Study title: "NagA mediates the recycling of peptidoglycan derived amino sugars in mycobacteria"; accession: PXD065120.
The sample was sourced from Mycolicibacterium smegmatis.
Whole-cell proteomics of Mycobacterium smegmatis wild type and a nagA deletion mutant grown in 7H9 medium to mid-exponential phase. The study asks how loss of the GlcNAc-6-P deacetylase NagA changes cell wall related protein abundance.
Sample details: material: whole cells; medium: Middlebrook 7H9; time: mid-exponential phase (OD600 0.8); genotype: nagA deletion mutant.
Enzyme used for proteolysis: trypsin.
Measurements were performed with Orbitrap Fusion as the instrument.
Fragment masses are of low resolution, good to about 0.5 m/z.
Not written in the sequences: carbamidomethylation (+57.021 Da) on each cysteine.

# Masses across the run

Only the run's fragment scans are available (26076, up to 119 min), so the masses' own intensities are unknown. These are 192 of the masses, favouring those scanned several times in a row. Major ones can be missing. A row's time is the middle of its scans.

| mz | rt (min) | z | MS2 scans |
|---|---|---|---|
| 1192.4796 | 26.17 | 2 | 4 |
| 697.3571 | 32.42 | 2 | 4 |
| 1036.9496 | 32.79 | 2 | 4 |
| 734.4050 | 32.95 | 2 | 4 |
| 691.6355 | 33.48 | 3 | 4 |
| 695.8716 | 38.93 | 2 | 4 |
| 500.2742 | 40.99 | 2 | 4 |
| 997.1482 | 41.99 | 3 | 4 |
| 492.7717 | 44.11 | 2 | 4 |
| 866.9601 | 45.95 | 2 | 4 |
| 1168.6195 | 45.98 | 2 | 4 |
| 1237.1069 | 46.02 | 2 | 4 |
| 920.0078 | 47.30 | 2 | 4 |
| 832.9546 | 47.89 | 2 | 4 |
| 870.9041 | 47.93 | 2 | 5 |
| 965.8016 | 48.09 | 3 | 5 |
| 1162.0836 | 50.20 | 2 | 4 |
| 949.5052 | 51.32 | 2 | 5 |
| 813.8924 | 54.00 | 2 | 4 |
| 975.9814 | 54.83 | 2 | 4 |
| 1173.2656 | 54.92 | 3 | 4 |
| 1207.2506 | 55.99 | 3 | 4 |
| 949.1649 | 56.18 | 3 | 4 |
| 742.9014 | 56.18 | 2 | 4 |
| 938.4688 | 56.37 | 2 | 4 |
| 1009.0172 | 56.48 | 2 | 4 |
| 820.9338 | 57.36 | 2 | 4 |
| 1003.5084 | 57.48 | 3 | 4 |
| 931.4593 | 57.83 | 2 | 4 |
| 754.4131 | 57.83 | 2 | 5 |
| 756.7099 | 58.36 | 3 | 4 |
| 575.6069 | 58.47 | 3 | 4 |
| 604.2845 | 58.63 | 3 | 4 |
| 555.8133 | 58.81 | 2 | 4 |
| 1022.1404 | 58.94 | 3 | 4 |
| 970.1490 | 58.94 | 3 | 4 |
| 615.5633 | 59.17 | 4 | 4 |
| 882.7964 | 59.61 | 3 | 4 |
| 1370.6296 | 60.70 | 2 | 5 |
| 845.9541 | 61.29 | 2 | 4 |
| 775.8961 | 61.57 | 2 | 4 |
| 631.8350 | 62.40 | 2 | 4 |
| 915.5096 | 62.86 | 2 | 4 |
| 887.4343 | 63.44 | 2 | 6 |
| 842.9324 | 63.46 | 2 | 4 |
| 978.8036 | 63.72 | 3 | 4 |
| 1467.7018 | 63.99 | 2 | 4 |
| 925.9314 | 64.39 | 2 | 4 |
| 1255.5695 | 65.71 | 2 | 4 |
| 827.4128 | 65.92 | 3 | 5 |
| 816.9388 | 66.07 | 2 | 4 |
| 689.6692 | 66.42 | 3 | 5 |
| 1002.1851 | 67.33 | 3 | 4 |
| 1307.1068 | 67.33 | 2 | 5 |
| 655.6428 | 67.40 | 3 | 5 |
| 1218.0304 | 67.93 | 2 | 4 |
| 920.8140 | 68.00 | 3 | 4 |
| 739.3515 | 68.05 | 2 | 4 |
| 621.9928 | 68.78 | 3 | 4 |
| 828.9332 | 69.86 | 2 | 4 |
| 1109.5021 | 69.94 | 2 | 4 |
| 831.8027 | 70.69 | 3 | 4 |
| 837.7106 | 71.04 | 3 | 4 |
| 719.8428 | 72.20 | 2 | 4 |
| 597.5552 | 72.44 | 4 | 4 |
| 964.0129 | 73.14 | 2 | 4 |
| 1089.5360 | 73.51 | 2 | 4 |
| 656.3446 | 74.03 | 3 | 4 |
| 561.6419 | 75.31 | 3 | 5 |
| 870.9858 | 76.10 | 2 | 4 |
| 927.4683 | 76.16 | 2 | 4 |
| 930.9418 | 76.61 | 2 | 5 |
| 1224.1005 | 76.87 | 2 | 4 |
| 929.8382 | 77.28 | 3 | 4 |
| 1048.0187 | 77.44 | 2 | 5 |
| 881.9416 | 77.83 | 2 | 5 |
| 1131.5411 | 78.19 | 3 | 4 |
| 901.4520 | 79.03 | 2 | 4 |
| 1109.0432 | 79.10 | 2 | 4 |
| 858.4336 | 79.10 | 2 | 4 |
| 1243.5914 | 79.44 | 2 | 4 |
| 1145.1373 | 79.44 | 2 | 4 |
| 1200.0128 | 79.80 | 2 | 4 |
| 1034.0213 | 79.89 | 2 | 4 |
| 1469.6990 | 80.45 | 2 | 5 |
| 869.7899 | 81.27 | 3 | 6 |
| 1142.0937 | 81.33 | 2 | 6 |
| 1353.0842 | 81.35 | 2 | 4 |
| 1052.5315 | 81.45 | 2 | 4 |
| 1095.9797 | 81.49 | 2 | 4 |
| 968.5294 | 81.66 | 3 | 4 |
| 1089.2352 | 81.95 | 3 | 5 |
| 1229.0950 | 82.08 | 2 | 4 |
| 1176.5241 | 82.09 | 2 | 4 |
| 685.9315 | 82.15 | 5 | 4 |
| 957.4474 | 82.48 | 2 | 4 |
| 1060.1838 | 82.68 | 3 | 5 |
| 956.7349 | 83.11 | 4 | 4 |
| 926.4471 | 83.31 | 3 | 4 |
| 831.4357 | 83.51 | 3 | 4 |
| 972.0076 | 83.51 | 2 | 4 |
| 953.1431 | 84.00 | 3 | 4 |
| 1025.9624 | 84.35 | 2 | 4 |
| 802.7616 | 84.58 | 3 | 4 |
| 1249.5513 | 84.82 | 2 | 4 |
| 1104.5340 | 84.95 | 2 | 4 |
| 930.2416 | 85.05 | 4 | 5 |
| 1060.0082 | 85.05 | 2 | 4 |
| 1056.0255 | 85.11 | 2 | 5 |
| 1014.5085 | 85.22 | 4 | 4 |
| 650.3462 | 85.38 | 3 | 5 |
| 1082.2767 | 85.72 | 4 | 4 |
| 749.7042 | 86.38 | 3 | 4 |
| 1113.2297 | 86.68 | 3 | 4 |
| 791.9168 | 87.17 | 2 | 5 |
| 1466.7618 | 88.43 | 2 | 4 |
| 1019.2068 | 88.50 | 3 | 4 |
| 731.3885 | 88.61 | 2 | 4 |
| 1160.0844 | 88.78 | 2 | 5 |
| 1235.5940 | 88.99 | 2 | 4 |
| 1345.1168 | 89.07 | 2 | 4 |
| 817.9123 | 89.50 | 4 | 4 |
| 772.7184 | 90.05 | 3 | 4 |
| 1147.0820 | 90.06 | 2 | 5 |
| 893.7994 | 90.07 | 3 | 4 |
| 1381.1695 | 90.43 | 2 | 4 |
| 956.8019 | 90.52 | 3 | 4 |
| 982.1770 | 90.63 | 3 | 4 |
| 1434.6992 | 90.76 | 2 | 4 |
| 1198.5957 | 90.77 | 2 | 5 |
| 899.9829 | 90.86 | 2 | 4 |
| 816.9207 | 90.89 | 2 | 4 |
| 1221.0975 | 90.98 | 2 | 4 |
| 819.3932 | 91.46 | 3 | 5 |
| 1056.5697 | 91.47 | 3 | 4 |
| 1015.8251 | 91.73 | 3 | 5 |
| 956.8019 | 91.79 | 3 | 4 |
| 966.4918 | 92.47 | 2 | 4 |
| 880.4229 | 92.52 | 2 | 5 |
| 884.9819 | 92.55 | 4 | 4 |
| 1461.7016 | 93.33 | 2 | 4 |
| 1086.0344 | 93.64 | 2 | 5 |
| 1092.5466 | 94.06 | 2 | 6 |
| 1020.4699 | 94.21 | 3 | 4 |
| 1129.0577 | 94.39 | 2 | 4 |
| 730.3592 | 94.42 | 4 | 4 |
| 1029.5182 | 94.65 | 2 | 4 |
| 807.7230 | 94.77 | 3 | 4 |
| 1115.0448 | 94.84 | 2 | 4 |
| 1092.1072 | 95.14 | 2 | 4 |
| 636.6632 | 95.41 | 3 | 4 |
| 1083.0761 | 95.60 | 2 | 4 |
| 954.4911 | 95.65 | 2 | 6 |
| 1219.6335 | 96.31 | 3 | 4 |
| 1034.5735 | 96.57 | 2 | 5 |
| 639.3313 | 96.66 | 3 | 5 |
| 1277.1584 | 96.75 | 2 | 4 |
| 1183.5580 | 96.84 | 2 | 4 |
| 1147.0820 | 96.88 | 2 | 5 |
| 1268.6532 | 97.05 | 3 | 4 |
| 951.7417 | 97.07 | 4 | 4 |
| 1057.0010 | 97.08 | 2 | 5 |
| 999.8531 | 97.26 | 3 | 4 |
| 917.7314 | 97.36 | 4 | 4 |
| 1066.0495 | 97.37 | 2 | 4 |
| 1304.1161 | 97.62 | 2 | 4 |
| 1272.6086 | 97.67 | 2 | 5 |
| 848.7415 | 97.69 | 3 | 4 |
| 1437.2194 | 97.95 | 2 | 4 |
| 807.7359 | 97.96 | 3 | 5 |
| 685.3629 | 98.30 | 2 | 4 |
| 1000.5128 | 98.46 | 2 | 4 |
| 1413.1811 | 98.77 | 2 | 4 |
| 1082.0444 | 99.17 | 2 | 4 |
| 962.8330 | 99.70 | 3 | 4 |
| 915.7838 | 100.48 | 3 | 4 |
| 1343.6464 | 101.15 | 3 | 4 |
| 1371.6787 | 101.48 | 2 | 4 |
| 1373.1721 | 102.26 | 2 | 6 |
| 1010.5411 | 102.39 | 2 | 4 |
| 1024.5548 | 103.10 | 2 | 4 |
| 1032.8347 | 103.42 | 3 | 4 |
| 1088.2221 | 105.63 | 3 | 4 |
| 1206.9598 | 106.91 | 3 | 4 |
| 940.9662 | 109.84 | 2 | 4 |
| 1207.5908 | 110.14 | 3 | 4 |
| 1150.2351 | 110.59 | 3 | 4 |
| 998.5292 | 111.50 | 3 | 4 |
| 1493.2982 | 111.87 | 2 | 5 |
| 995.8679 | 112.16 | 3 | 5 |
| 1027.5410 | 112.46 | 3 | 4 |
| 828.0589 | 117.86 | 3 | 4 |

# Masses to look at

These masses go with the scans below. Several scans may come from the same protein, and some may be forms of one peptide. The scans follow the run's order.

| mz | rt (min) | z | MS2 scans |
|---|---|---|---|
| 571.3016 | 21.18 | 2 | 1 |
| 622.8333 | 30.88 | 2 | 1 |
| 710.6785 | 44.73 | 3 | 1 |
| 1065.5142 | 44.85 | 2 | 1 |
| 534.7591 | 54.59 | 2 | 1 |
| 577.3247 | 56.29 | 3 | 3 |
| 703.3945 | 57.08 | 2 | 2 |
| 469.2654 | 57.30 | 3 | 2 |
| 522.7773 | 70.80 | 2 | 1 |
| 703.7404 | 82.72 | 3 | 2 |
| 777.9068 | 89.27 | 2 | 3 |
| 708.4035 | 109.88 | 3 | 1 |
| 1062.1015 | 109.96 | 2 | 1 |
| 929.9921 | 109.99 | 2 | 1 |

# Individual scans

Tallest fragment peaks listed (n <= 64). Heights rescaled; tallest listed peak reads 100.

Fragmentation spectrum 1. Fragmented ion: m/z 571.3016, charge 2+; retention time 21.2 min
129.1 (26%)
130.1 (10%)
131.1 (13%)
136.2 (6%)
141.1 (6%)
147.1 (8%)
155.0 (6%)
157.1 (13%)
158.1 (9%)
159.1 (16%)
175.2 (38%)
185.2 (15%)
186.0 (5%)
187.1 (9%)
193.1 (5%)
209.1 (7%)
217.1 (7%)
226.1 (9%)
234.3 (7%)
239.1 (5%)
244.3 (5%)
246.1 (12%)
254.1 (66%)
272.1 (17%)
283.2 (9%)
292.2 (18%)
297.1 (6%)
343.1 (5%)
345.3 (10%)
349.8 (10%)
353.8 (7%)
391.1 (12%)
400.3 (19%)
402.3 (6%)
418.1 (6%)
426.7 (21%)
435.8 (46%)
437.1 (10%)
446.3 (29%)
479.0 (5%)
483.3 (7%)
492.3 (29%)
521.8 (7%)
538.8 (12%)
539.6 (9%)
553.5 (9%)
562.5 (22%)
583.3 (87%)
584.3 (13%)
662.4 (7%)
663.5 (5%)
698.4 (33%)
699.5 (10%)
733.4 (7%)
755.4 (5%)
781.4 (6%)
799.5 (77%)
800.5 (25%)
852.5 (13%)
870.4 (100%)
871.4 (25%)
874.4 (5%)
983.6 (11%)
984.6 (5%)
Fragment matches: {"175.2": "y1", "246.1": "y2", "345.3": "y3", "446.3": "y4", "583.3": "y5", "292.2": "y5++", "698.4": "y6", "349.8": "y6++", "799.5": "y7", "400.3": "y7++", "870.4": "y8", "435.8": "y8++", "983.6": "y9", "492.3": "y9++", "159.1": "b2", "272.1": "b3", "343.1": "b4", "157.1": "y1-H2O", "781.4": "y7-H2O", "483.3": "y9-H2O++", "141.1": "b2-H2O", "254.1": "b3-H2O", "131.1": "a2", "244.3": "a3", "562.5": "p-H2O++", "584.3": "y5 13C", "699.5": "y6 13C", "800.5": "y7 13C", "871.4": "y8 13C", "984.6": "y9 13C"}
Interpretation: GTIATDHTVAR (prob. 0.99)

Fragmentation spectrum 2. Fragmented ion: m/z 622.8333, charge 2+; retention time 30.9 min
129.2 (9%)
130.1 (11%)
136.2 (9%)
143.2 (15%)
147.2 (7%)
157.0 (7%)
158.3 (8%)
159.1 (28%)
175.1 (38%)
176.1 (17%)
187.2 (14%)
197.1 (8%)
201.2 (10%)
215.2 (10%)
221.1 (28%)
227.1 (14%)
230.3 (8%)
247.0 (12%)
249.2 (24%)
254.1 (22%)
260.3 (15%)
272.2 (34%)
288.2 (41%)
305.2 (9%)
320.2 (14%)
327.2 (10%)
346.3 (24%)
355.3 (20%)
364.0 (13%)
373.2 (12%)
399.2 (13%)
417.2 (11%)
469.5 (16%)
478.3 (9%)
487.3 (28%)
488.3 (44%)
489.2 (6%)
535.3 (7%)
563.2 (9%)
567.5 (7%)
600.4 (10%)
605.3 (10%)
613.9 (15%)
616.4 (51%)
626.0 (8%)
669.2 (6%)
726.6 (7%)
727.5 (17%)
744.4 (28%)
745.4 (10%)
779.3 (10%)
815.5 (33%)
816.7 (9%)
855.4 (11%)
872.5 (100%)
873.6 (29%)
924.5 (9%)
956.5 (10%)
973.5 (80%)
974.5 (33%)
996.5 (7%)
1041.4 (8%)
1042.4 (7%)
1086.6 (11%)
Fragment matches: {"175.1": "y1", "288.2": "y2", "417.2": "y3", "488.3": "y4", "616.4": "y5", "744.4": "y6", "815.5": "y7", "872.5": "y8", "973.5": "y9", "487.3": "y9++", "1086.6": "y10", "159.1": "b2", "272.2": "b3", "373.2": "b4", "157.0": "y1-H2O", "726.6": "y6-H2O", "956.5": "y9-NH3", "254.1": "b3-H2O", "355.3": "b4-H2O", "399.2": "y3-H2O or y7-H2O++", "613.9": "p-H2O++", "489.2": "y4 13C", "745.4": "y6 13C", "816.7": "y7 13C", "873.6": "y8 13C", "974.5": "y9 13C"}
Interpretation: TGLTGAQQAEIR (prob. 0.99)

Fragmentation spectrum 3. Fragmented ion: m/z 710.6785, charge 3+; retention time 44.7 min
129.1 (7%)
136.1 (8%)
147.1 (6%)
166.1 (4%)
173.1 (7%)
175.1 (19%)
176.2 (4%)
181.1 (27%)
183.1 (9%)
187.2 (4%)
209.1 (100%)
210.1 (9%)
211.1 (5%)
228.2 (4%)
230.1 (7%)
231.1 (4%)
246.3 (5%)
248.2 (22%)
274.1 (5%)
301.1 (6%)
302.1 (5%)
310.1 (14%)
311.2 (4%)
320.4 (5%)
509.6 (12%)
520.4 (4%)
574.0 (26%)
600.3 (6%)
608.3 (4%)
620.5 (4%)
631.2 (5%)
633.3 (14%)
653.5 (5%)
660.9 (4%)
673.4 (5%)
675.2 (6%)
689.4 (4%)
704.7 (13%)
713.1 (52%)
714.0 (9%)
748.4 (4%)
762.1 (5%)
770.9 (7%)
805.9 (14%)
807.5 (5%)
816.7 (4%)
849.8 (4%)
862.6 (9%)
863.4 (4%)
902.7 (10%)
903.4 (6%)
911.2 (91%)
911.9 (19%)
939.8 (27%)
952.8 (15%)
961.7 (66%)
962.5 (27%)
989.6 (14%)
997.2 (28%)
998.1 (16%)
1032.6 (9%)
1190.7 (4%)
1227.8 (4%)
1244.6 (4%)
Fragment matches: {"175.1": "y1", "246.3": "y2", "633.3": "y6", "748.4": "y7", "509.6": "y9++", "574.0": "y10++", "631.2": "y11++", "713.1": "y12++", "805.9": "y14++", "862.6": "y15++", "911.2": "y16++", "961.7": "y17++", "997.2": "y18++", "209.1": "b2", "310.1": "b3", "520.4": "b5", "228.2": "y2-H2O", "1244.6": "y11-NH3", "181.1": "a2", "704.7": "p-H2O+++", "136.1": "immonium Y"}
Interpretation: HATPIADYDELRDATNTAR (prob. 0.99)

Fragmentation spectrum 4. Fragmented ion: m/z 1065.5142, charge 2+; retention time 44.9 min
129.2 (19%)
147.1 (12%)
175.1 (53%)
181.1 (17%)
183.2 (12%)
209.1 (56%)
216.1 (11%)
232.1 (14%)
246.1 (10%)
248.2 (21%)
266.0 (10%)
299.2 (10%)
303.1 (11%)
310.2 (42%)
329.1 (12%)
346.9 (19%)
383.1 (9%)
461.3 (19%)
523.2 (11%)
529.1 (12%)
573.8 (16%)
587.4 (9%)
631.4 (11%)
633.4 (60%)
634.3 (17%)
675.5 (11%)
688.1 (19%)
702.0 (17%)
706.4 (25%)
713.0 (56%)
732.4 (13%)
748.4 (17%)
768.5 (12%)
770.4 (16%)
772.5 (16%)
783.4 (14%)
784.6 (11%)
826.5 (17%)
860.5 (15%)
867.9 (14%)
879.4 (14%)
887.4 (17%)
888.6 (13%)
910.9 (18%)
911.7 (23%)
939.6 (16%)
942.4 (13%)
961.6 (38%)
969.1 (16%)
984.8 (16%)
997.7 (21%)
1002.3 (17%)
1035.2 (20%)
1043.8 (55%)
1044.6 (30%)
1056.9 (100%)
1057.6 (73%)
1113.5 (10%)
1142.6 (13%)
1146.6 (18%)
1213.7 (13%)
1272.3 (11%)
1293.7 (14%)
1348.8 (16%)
Same neutral mass as scan 3, in a different charge state and at about the same time. Recurring here: that scan's y2, y6, y7, y10++, y11++, y12++, y16++ and y17++.
Fragment matches: {"175.1": "y1", "246.1": "y2", "461.3": "y4", "633.4": "y6", "748.4": "y7", "1146.6": "y10", "573.8": "y10++", "631.4": "y11++", "713.0": "y12++", "770.4": "y13++", "910.9": "y16++", "961.6": "y17++", "209.1": "b2", "310.2": "b3", "706.4": "b7", "1113.5": "b10", "887.4": "y8-NH3", "181.1": "a2", "1056.9": "p-H2O++", "634.3": "y6 13C"}
Interpretation: HATPIADYDELRDATNTAR (prob. 0.99)

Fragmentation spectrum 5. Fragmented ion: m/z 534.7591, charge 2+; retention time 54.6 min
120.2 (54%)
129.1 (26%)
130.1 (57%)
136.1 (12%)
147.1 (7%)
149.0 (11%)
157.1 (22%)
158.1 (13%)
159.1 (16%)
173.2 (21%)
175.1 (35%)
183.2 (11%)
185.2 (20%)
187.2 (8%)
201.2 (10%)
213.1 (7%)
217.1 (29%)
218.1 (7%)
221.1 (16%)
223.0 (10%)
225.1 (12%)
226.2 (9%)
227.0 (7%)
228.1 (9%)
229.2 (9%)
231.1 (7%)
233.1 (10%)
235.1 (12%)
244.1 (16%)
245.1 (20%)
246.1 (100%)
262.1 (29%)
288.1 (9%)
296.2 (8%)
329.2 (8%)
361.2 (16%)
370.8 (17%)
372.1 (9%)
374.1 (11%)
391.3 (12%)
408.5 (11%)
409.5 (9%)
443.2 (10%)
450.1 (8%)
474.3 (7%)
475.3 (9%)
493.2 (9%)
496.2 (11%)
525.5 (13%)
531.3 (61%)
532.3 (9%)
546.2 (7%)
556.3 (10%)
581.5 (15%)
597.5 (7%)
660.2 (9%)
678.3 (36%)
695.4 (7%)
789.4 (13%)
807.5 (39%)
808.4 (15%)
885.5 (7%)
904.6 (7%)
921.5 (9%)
Fragment matches: {"175.1": "y1", "246.1": "y2", "361.2": "y3", "474.3": "y4", "531.3": "y5", "678.3": "y6", "807.5": "y7", "921.5": "y8", "262.1": "b2", "391.3": "b3", "157.1": "y1-H2O", "789.4": "y7-H2O", "244.1": "b2-H2O", "245.1": "b2-NH3", "374.1": "b3-NH3", "532.3": "y5 13C", "808.4": "y7 13C"}
Interpretation: FNEFGLDAR (prob. 0.99)

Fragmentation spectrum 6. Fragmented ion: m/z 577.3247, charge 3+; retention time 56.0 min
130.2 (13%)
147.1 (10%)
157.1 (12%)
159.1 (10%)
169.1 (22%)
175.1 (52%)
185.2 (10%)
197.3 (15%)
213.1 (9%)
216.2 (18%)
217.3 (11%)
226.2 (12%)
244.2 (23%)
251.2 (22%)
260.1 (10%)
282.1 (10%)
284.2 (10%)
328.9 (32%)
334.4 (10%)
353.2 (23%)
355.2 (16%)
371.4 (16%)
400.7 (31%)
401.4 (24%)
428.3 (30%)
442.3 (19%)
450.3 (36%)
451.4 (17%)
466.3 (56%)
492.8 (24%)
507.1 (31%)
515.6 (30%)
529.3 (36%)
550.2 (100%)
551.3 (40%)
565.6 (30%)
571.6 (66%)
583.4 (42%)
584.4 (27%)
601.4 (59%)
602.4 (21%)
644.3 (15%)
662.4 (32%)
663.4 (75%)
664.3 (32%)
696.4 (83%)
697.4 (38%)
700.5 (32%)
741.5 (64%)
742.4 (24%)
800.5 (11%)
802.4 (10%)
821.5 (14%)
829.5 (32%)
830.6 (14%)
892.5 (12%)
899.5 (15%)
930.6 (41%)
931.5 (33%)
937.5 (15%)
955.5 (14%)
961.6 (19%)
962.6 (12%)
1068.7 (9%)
Fragment matches: {"175.1": "y1", "428.3": "y4", "529.3": "y5", "644.3": "y6", "741.5": "y7", "371.4": "y7++", "937.5": "y9", "583.4": "b5", "696.4": "b6", "601.4": "b11++", "700.5": "b13++", "450.3": "b4-H2O", "226.2": "a2", "571.6": "p-H2O+++", "697.4": "b6 13C", "742.4": "y7 13C"}
Interpretation: RPLTDLPPVPDTPGVR (prob. 0.99)

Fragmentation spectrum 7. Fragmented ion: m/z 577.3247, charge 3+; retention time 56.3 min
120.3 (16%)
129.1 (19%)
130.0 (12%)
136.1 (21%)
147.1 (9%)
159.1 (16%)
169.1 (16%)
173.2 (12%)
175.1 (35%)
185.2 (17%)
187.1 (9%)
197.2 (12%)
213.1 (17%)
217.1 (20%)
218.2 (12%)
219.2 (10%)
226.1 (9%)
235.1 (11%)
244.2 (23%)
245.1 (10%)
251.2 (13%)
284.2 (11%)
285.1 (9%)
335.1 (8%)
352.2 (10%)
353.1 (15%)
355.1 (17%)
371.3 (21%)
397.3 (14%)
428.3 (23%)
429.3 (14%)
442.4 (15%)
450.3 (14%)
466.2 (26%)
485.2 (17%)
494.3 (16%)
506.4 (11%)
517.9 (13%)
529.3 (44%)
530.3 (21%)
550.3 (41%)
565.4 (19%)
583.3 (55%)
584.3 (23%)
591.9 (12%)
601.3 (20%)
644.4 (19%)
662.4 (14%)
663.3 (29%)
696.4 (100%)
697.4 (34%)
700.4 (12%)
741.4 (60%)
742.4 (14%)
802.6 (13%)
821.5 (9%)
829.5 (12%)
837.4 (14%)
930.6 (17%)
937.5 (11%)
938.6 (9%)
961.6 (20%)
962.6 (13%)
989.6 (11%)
The same precursor as scan 6 and at about the same time. Recurring here: scan 6's b13++, y1, y4, y5, y6, y7, y7++ and y9.
Fragment matches: {"175.1": "y1", "428.3": "y4", "529.3": "y5", "644.4": "y6", "741.4": "y7", "371.3": "y7++", "937.5": "y9", "517.9": "y10++", "583.3": "b5", "696.4": "b6", "397.3": "b7++", "989.6": "b9", "601.3": "b11++", "700.4": "b13++", "450.3": "b4-H2O", "129.1": "a1", "584.3": "b5 13C", "697.4": "b6 13C", "742.4": "y7 13C"}
Interpretation: RPLTDLPPVPDTPGVR (prob. 0.99)

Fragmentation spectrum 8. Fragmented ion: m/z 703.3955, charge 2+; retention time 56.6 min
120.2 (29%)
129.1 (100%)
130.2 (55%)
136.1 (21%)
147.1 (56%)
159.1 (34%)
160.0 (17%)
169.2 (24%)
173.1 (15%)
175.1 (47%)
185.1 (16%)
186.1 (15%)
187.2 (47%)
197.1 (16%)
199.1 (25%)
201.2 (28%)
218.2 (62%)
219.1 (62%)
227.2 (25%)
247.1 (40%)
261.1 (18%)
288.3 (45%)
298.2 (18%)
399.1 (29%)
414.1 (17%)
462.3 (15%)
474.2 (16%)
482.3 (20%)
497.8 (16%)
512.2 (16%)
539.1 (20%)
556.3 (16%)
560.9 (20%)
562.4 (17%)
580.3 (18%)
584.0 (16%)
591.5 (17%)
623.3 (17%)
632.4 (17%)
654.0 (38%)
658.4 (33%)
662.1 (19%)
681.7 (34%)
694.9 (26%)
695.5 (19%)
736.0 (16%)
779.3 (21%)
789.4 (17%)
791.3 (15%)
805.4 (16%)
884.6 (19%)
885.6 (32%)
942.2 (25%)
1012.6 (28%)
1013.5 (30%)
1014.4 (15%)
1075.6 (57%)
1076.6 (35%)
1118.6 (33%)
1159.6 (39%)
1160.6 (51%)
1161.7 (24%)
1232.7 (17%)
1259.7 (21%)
Fragment matches: {"147.1": "y1", "218.2": "y2", "1012.6": "y9", "1159.6": "y10", "654.0": "y11++", "247.1": "b2", "1075.6": "b9", "1259.7": "b11", "129.1": "y1-H2O", "201.2": "y2-NH3", "556.3": "y5-NH3", "219.1": "a2", "805.4": "a7", "580.3": "b5 or y10++", "120.2": "immonium F", "1076.6": "b9 13C"}
Interpretation: VFFGERPLEIAK (prob. 0.99)

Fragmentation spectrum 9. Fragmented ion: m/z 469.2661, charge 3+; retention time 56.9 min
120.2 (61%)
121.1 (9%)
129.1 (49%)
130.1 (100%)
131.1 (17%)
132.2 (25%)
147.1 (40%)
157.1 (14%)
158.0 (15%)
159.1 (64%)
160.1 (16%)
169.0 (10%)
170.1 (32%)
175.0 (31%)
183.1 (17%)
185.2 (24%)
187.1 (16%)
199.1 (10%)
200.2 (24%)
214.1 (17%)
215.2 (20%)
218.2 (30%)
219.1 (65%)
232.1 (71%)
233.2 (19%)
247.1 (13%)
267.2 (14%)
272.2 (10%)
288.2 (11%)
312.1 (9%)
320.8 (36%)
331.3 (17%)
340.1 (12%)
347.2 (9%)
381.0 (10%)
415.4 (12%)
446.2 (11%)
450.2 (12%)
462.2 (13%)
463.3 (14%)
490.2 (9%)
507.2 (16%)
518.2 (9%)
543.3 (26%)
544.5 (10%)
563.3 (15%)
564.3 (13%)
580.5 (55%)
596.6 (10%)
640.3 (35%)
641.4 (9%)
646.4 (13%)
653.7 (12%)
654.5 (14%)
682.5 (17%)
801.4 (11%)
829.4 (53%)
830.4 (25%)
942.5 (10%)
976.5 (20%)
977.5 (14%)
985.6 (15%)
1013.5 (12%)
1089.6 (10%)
Same neutral mass as scan 8, at another charge and at about the same time. The peaks in common include that scan's b2, y1 and y2.
Fragment matches: {"147.1": "y1", "218.2": "y2", "331.3": "y3", "507.2": "y9++", "580.5": "y10++", "247.1": "b2", "129.1": "y1-H2O", "200.2": "y2-H2O", "219.1": "a2", "120.2": "immonium F"}
Interpretation: VFFGERPLEIAK (prob. 0.99)

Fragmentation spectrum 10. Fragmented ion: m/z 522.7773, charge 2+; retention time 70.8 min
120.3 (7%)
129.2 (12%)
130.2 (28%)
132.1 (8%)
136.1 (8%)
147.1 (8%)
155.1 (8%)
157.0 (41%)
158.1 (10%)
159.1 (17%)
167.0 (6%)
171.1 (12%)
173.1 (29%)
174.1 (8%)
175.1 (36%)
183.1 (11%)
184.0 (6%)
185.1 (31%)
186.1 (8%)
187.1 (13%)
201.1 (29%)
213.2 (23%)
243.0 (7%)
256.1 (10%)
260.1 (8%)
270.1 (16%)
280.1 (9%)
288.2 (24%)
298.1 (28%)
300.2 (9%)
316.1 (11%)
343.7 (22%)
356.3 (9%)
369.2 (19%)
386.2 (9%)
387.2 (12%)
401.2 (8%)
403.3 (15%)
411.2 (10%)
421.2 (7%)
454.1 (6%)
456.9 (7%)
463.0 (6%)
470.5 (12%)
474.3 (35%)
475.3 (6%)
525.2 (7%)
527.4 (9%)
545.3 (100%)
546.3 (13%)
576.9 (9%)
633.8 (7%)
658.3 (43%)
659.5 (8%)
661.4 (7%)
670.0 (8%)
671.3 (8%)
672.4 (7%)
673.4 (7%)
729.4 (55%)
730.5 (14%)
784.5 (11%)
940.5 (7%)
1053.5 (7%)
Fragment matches: {"175.1": "y1", "403.3": "y3", "474.3": "y4", "545.3": "y5", "658.3": "y6", "729.4": "y7", "316.1": "b2", "387.2": "b3", "157.0": "y1-H2O", "386.2": "y3-NH3", "356.3": "y7-H2O++", "298.1": "b2-H2O", "369.2": "b3-H2O", "288.2": "a2", "159.1": "immonium W", "475.3": "y4 13C", "546.3": "y5 13C", "659.5": "y6 13C", "730.5": "y7 13C"}
Interpretation: EWAIAALDR (prob. 0.99)

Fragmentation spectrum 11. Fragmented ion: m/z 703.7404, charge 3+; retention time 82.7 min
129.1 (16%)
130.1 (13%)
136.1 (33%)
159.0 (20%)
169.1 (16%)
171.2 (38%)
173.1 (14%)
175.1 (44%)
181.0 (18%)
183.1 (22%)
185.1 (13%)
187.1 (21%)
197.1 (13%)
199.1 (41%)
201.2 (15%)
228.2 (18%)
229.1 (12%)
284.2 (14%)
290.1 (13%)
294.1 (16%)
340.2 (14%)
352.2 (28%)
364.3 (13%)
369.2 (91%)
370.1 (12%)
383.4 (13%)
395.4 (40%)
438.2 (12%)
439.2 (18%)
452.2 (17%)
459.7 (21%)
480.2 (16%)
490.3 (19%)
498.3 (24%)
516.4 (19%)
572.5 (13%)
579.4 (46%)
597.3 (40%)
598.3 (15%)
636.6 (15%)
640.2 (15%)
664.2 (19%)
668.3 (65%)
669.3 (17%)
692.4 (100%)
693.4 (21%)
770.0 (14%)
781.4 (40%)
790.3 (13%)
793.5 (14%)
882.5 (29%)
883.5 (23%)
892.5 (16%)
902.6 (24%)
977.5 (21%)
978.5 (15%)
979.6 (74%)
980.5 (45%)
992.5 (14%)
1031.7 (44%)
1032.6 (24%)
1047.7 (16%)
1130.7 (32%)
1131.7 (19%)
Fragment matches: {"175.1": "y1", "369.2": "y3", "498.3": "y4", "597.3": "y5", "668.3": "y6", "781.4": "y7", "882.5": "y8", "979.6": "y9", "579.4": "b6", "692.4": "b7", "395.4": "b8++", "902.6": "b9", "1031.7": "b10", "516.4": "b10++", "1130.7": "b11", "352.2": "y3-NH3", "185.1": "y3++ or a2", "490.3": "b5-H2O or y9++", "370.1": "y3 13C", "598.3": "y5 13C", "669.3": "y6 13C", "693.4": "b7 13C", "980.5": "y9 13C", "1032.6": "b10 13C", "1131.7": "b11 13C"}
Interpretation: LVTHGALPIEVPTIAVEPPR (prob. 0.99)

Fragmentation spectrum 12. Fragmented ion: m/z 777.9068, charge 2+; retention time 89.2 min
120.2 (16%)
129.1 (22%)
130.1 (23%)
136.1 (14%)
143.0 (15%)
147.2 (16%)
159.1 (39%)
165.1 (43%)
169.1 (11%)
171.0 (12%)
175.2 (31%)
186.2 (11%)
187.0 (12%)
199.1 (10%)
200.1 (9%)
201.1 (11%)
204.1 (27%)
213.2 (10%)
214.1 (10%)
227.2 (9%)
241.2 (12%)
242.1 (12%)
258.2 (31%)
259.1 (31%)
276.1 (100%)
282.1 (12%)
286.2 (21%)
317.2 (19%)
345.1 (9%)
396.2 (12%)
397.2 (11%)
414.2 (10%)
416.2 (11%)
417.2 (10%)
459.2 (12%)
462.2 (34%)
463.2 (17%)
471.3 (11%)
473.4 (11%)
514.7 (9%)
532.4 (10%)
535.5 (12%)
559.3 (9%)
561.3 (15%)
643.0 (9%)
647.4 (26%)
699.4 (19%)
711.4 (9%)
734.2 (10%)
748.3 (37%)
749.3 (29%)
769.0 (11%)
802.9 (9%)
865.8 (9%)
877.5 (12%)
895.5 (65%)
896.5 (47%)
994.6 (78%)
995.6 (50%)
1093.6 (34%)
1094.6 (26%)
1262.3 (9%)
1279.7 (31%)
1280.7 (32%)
Fragment matches: {"175.2": "y1", "459.2": "y4", "647.4": "y6", "748.3": "y7", "895.5": "y8", "994.6": "y9", "1093.6": "y10", "1279.7": "y11", "276.1": "b2", "462.2": "b3", "561.3": "b4", "877.5": "y8-H2O", "258.2": "b2-H2O", "259.1": "b2-NH3", "769.0": "p-H2O++", "159.1": "immonium W", "896.5": "y8 13C", "1094.6": "y10 13C"}
Interpretation: FQWVVFTSTNAVR (prob. 0.99)

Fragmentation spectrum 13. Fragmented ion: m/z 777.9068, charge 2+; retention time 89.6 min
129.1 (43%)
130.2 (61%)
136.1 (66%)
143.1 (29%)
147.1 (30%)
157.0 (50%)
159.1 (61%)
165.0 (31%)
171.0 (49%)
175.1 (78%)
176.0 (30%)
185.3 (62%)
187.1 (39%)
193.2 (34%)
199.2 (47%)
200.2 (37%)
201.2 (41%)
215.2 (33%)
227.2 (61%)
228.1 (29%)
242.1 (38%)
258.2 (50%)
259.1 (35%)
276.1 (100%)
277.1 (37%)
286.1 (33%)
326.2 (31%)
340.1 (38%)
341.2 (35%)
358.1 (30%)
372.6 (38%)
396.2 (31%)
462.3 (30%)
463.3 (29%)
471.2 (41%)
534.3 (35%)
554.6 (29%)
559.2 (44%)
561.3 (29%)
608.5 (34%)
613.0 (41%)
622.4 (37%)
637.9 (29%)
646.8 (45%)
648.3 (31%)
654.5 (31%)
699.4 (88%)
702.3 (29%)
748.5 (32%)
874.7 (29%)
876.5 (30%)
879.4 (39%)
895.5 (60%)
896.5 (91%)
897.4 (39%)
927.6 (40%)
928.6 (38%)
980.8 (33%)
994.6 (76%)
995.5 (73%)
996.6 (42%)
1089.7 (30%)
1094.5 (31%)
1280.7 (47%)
The same precursor as scan 12 and at about the same time. Shared peaks include that scan's b2, b3, b4, y1, y7, y8 and y9.
Fragment matches: {"175.1": "y1", "748.5": "y7", "895.5": "y8", "994.6": "y9", "276.1": "b2", "462.3": "b3", "561.3": "b4", "258.2": "b2-H2O", "159.1": "immonium W"}
Interpretation: FQWVVFTSTNAVR (prob. 0.99)

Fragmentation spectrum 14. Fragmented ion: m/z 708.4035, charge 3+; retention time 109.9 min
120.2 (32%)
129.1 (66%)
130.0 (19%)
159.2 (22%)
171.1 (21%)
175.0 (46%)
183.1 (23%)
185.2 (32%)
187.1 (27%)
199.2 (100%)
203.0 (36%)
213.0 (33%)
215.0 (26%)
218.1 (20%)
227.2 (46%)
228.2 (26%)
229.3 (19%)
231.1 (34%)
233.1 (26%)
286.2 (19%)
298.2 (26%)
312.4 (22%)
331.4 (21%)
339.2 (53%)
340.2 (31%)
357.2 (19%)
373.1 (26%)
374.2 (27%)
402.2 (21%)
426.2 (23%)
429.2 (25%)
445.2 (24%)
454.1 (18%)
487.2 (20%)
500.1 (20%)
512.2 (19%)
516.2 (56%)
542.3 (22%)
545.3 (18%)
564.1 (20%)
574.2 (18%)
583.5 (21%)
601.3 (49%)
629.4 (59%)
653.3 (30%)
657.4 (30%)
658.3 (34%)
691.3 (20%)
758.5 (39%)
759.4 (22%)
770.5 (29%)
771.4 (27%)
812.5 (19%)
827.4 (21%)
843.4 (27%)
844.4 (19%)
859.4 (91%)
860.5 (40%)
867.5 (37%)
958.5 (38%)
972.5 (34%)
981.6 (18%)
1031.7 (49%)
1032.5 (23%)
Fragment matches: {"218.1": "y2", "402.2": "y4", "516.2": "y5", "758.5": "y7", "859.4": "y8", "972.5": "y9", "827.4": "y16++", "227.2": "b2", "298.2": "b3", "981.6": "b10", "129.1": "y1-H2O", "199.2": "a2", "629.4": "y6 or y12++", "759.4": "y7 13C", "860.5": "y8 13C"}
Interpretation: LIAGDPLSVDAVITEINALAK (prob. 0.99)

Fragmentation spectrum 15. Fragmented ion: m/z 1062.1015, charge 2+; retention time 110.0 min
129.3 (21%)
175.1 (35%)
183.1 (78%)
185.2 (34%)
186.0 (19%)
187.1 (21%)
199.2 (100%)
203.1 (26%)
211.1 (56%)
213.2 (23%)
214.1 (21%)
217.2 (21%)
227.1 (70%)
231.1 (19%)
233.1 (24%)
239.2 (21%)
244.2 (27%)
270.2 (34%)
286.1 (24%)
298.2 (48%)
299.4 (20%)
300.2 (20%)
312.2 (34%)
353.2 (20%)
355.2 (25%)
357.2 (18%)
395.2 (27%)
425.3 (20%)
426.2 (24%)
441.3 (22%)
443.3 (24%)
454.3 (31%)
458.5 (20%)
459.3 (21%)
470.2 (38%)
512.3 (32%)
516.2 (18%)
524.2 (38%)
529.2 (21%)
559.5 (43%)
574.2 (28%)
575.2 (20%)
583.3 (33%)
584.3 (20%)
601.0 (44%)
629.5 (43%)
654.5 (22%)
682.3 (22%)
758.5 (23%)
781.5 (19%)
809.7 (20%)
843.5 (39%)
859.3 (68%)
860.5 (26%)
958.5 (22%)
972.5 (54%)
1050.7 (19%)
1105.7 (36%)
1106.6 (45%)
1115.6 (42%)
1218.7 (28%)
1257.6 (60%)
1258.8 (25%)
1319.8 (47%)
Same neutral mass as scan 14, in a different charge state and at about the same time. The peaks in common include that scan's b2, b3, y5, y7, y8 and y9.
Fragment matches: {"516.2": "y5", "758.5": "y7", "859.3": "y8", "972.5": "y9", "1257.6": "y12", "227.1": "b2", "298.2": "b3", "355.2": "b4", "470.2": "b5", "199.2": "a2", "270.2": "a3", "629.5": "y12++ or y6", "860.5": "y8 13C"}
Interpretation: LIAGDPLSVDAVITEINALAK (prob. 0.99)

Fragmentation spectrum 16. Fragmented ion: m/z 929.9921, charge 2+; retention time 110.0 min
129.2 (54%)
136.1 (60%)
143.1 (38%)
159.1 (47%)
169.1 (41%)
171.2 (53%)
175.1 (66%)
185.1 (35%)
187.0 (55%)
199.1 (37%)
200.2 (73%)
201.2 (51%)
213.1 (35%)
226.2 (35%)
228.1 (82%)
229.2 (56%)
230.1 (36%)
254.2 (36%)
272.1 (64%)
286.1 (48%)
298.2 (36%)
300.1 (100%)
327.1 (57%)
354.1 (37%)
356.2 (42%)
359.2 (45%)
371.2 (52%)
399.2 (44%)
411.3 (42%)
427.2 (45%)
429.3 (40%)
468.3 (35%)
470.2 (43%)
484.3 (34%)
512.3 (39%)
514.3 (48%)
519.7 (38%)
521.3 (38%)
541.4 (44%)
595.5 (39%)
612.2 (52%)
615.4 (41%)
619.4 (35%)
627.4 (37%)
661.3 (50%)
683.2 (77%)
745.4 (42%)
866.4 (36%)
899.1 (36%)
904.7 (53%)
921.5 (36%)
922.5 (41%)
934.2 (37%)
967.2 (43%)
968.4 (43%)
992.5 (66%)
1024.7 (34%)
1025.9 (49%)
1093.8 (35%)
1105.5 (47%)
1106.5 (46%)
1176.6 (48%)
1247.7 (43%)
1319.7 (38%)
Fragment matches: {"175.1": "y1", "661.3": "y7", "992.5": "y10", "1105.5": "y11", "1176.6": "y12", "1247.7": "y13", "300.1": "b3", "399.2": "b4", "470.2": "b5", "541.4": "b6", "612.2": "b7", "683.2": "b8", "272.1": "a3"}
Interpretation: DLAVAAAAAIAFLNSGGGNR (prob. 0.99)

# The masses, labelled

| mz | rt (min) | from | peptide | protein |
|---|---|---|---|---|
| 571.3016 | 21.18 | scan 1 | GTIATDHTVAR | aceA |
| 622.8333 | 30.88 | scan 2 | TGLTGAQQAEIR | mshD |
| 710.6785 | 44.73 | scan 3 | HATPIADYDELRDATNTAR | Short chain dehydrogenase (A0QRH0) |
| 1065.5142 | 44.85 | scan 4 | HATPIADYDELRDATNTAR | Short chain dehydrogenase (A0QRH0) |
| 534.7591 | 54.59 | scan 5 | FNEFGLDAR | Uroporphyrin-III C-methyltransferase/uroporphyrinogen-III synthase (I7G4G9) |
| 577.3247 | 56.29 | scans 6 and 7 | RPLTDLPPVPDTPGVR | mshD |
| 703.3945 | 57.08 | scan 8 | VFFGERPLEIAK | Short chain dehydrogenase (A0QRH0) |
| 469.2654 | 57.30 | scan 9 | VFFGERPLEIAK | Short chain dehydrogenase (A0QRH0) |
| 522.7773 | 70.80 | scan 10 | EWAIAALDR | Short chain dehydrogenase (A0QRH0) |
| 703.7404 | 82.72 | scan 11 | LVTHGALPIEVPTIAVEPPR | Uroporphyrin-III C-methyltransferase/uroporphyrinogen-III synthase (I7G4G9) |
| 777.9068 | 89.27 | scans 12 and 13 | FQWVVFTSTNAVR | Uroporphyrin-III C-methyltransferase/uroporphyrinogen-III synthase (I7G4G9) |
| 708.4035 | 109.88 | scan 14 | LIAGDPLSVDAVITEINALAK | Uroporphyrin-III C-methyltransferase/uroporphyrinogen-III synthase (I7G4G9) |
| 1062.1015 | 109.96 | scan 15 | LIAGDPLSVDAVITEINALAK | Uroporphyrin-III C-methyltransferase/uroporphyrinogen-III synthase (I7G4G9) |
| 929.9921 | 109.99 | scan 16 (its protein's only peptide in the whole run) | DLAVAAAAAIAFLNSGGGNR | DUF58 domain-containing protein (I7G8K6) (rests on one peptide) |

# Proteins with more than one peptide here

- Scans 2, 6 and 7: 2 peptides of Mycothiol acetyltransferase (mshD, A4ZHT6). These scans cover residues 8-19 and 135-150 of its 295 residues.
- Scans 3, 4, 8, 9 and 10: 3 peptides of Short chain dehydrogenase (MSMEG_1114, A0QRH0). These scans cover residues 18-26, 193-211 and 241-252 of its 274 residues.
- Scans 5, 11, 12, 13, 14 and 15: 4 peptides of Uroporphyrin-III C-methyltransferase/uroporphyrinogen-III synthase (MSMEI_0929, I7G4G9). These scans cover residues 209-229, 392-411, 428-440 and 446-454 of its 643 residues.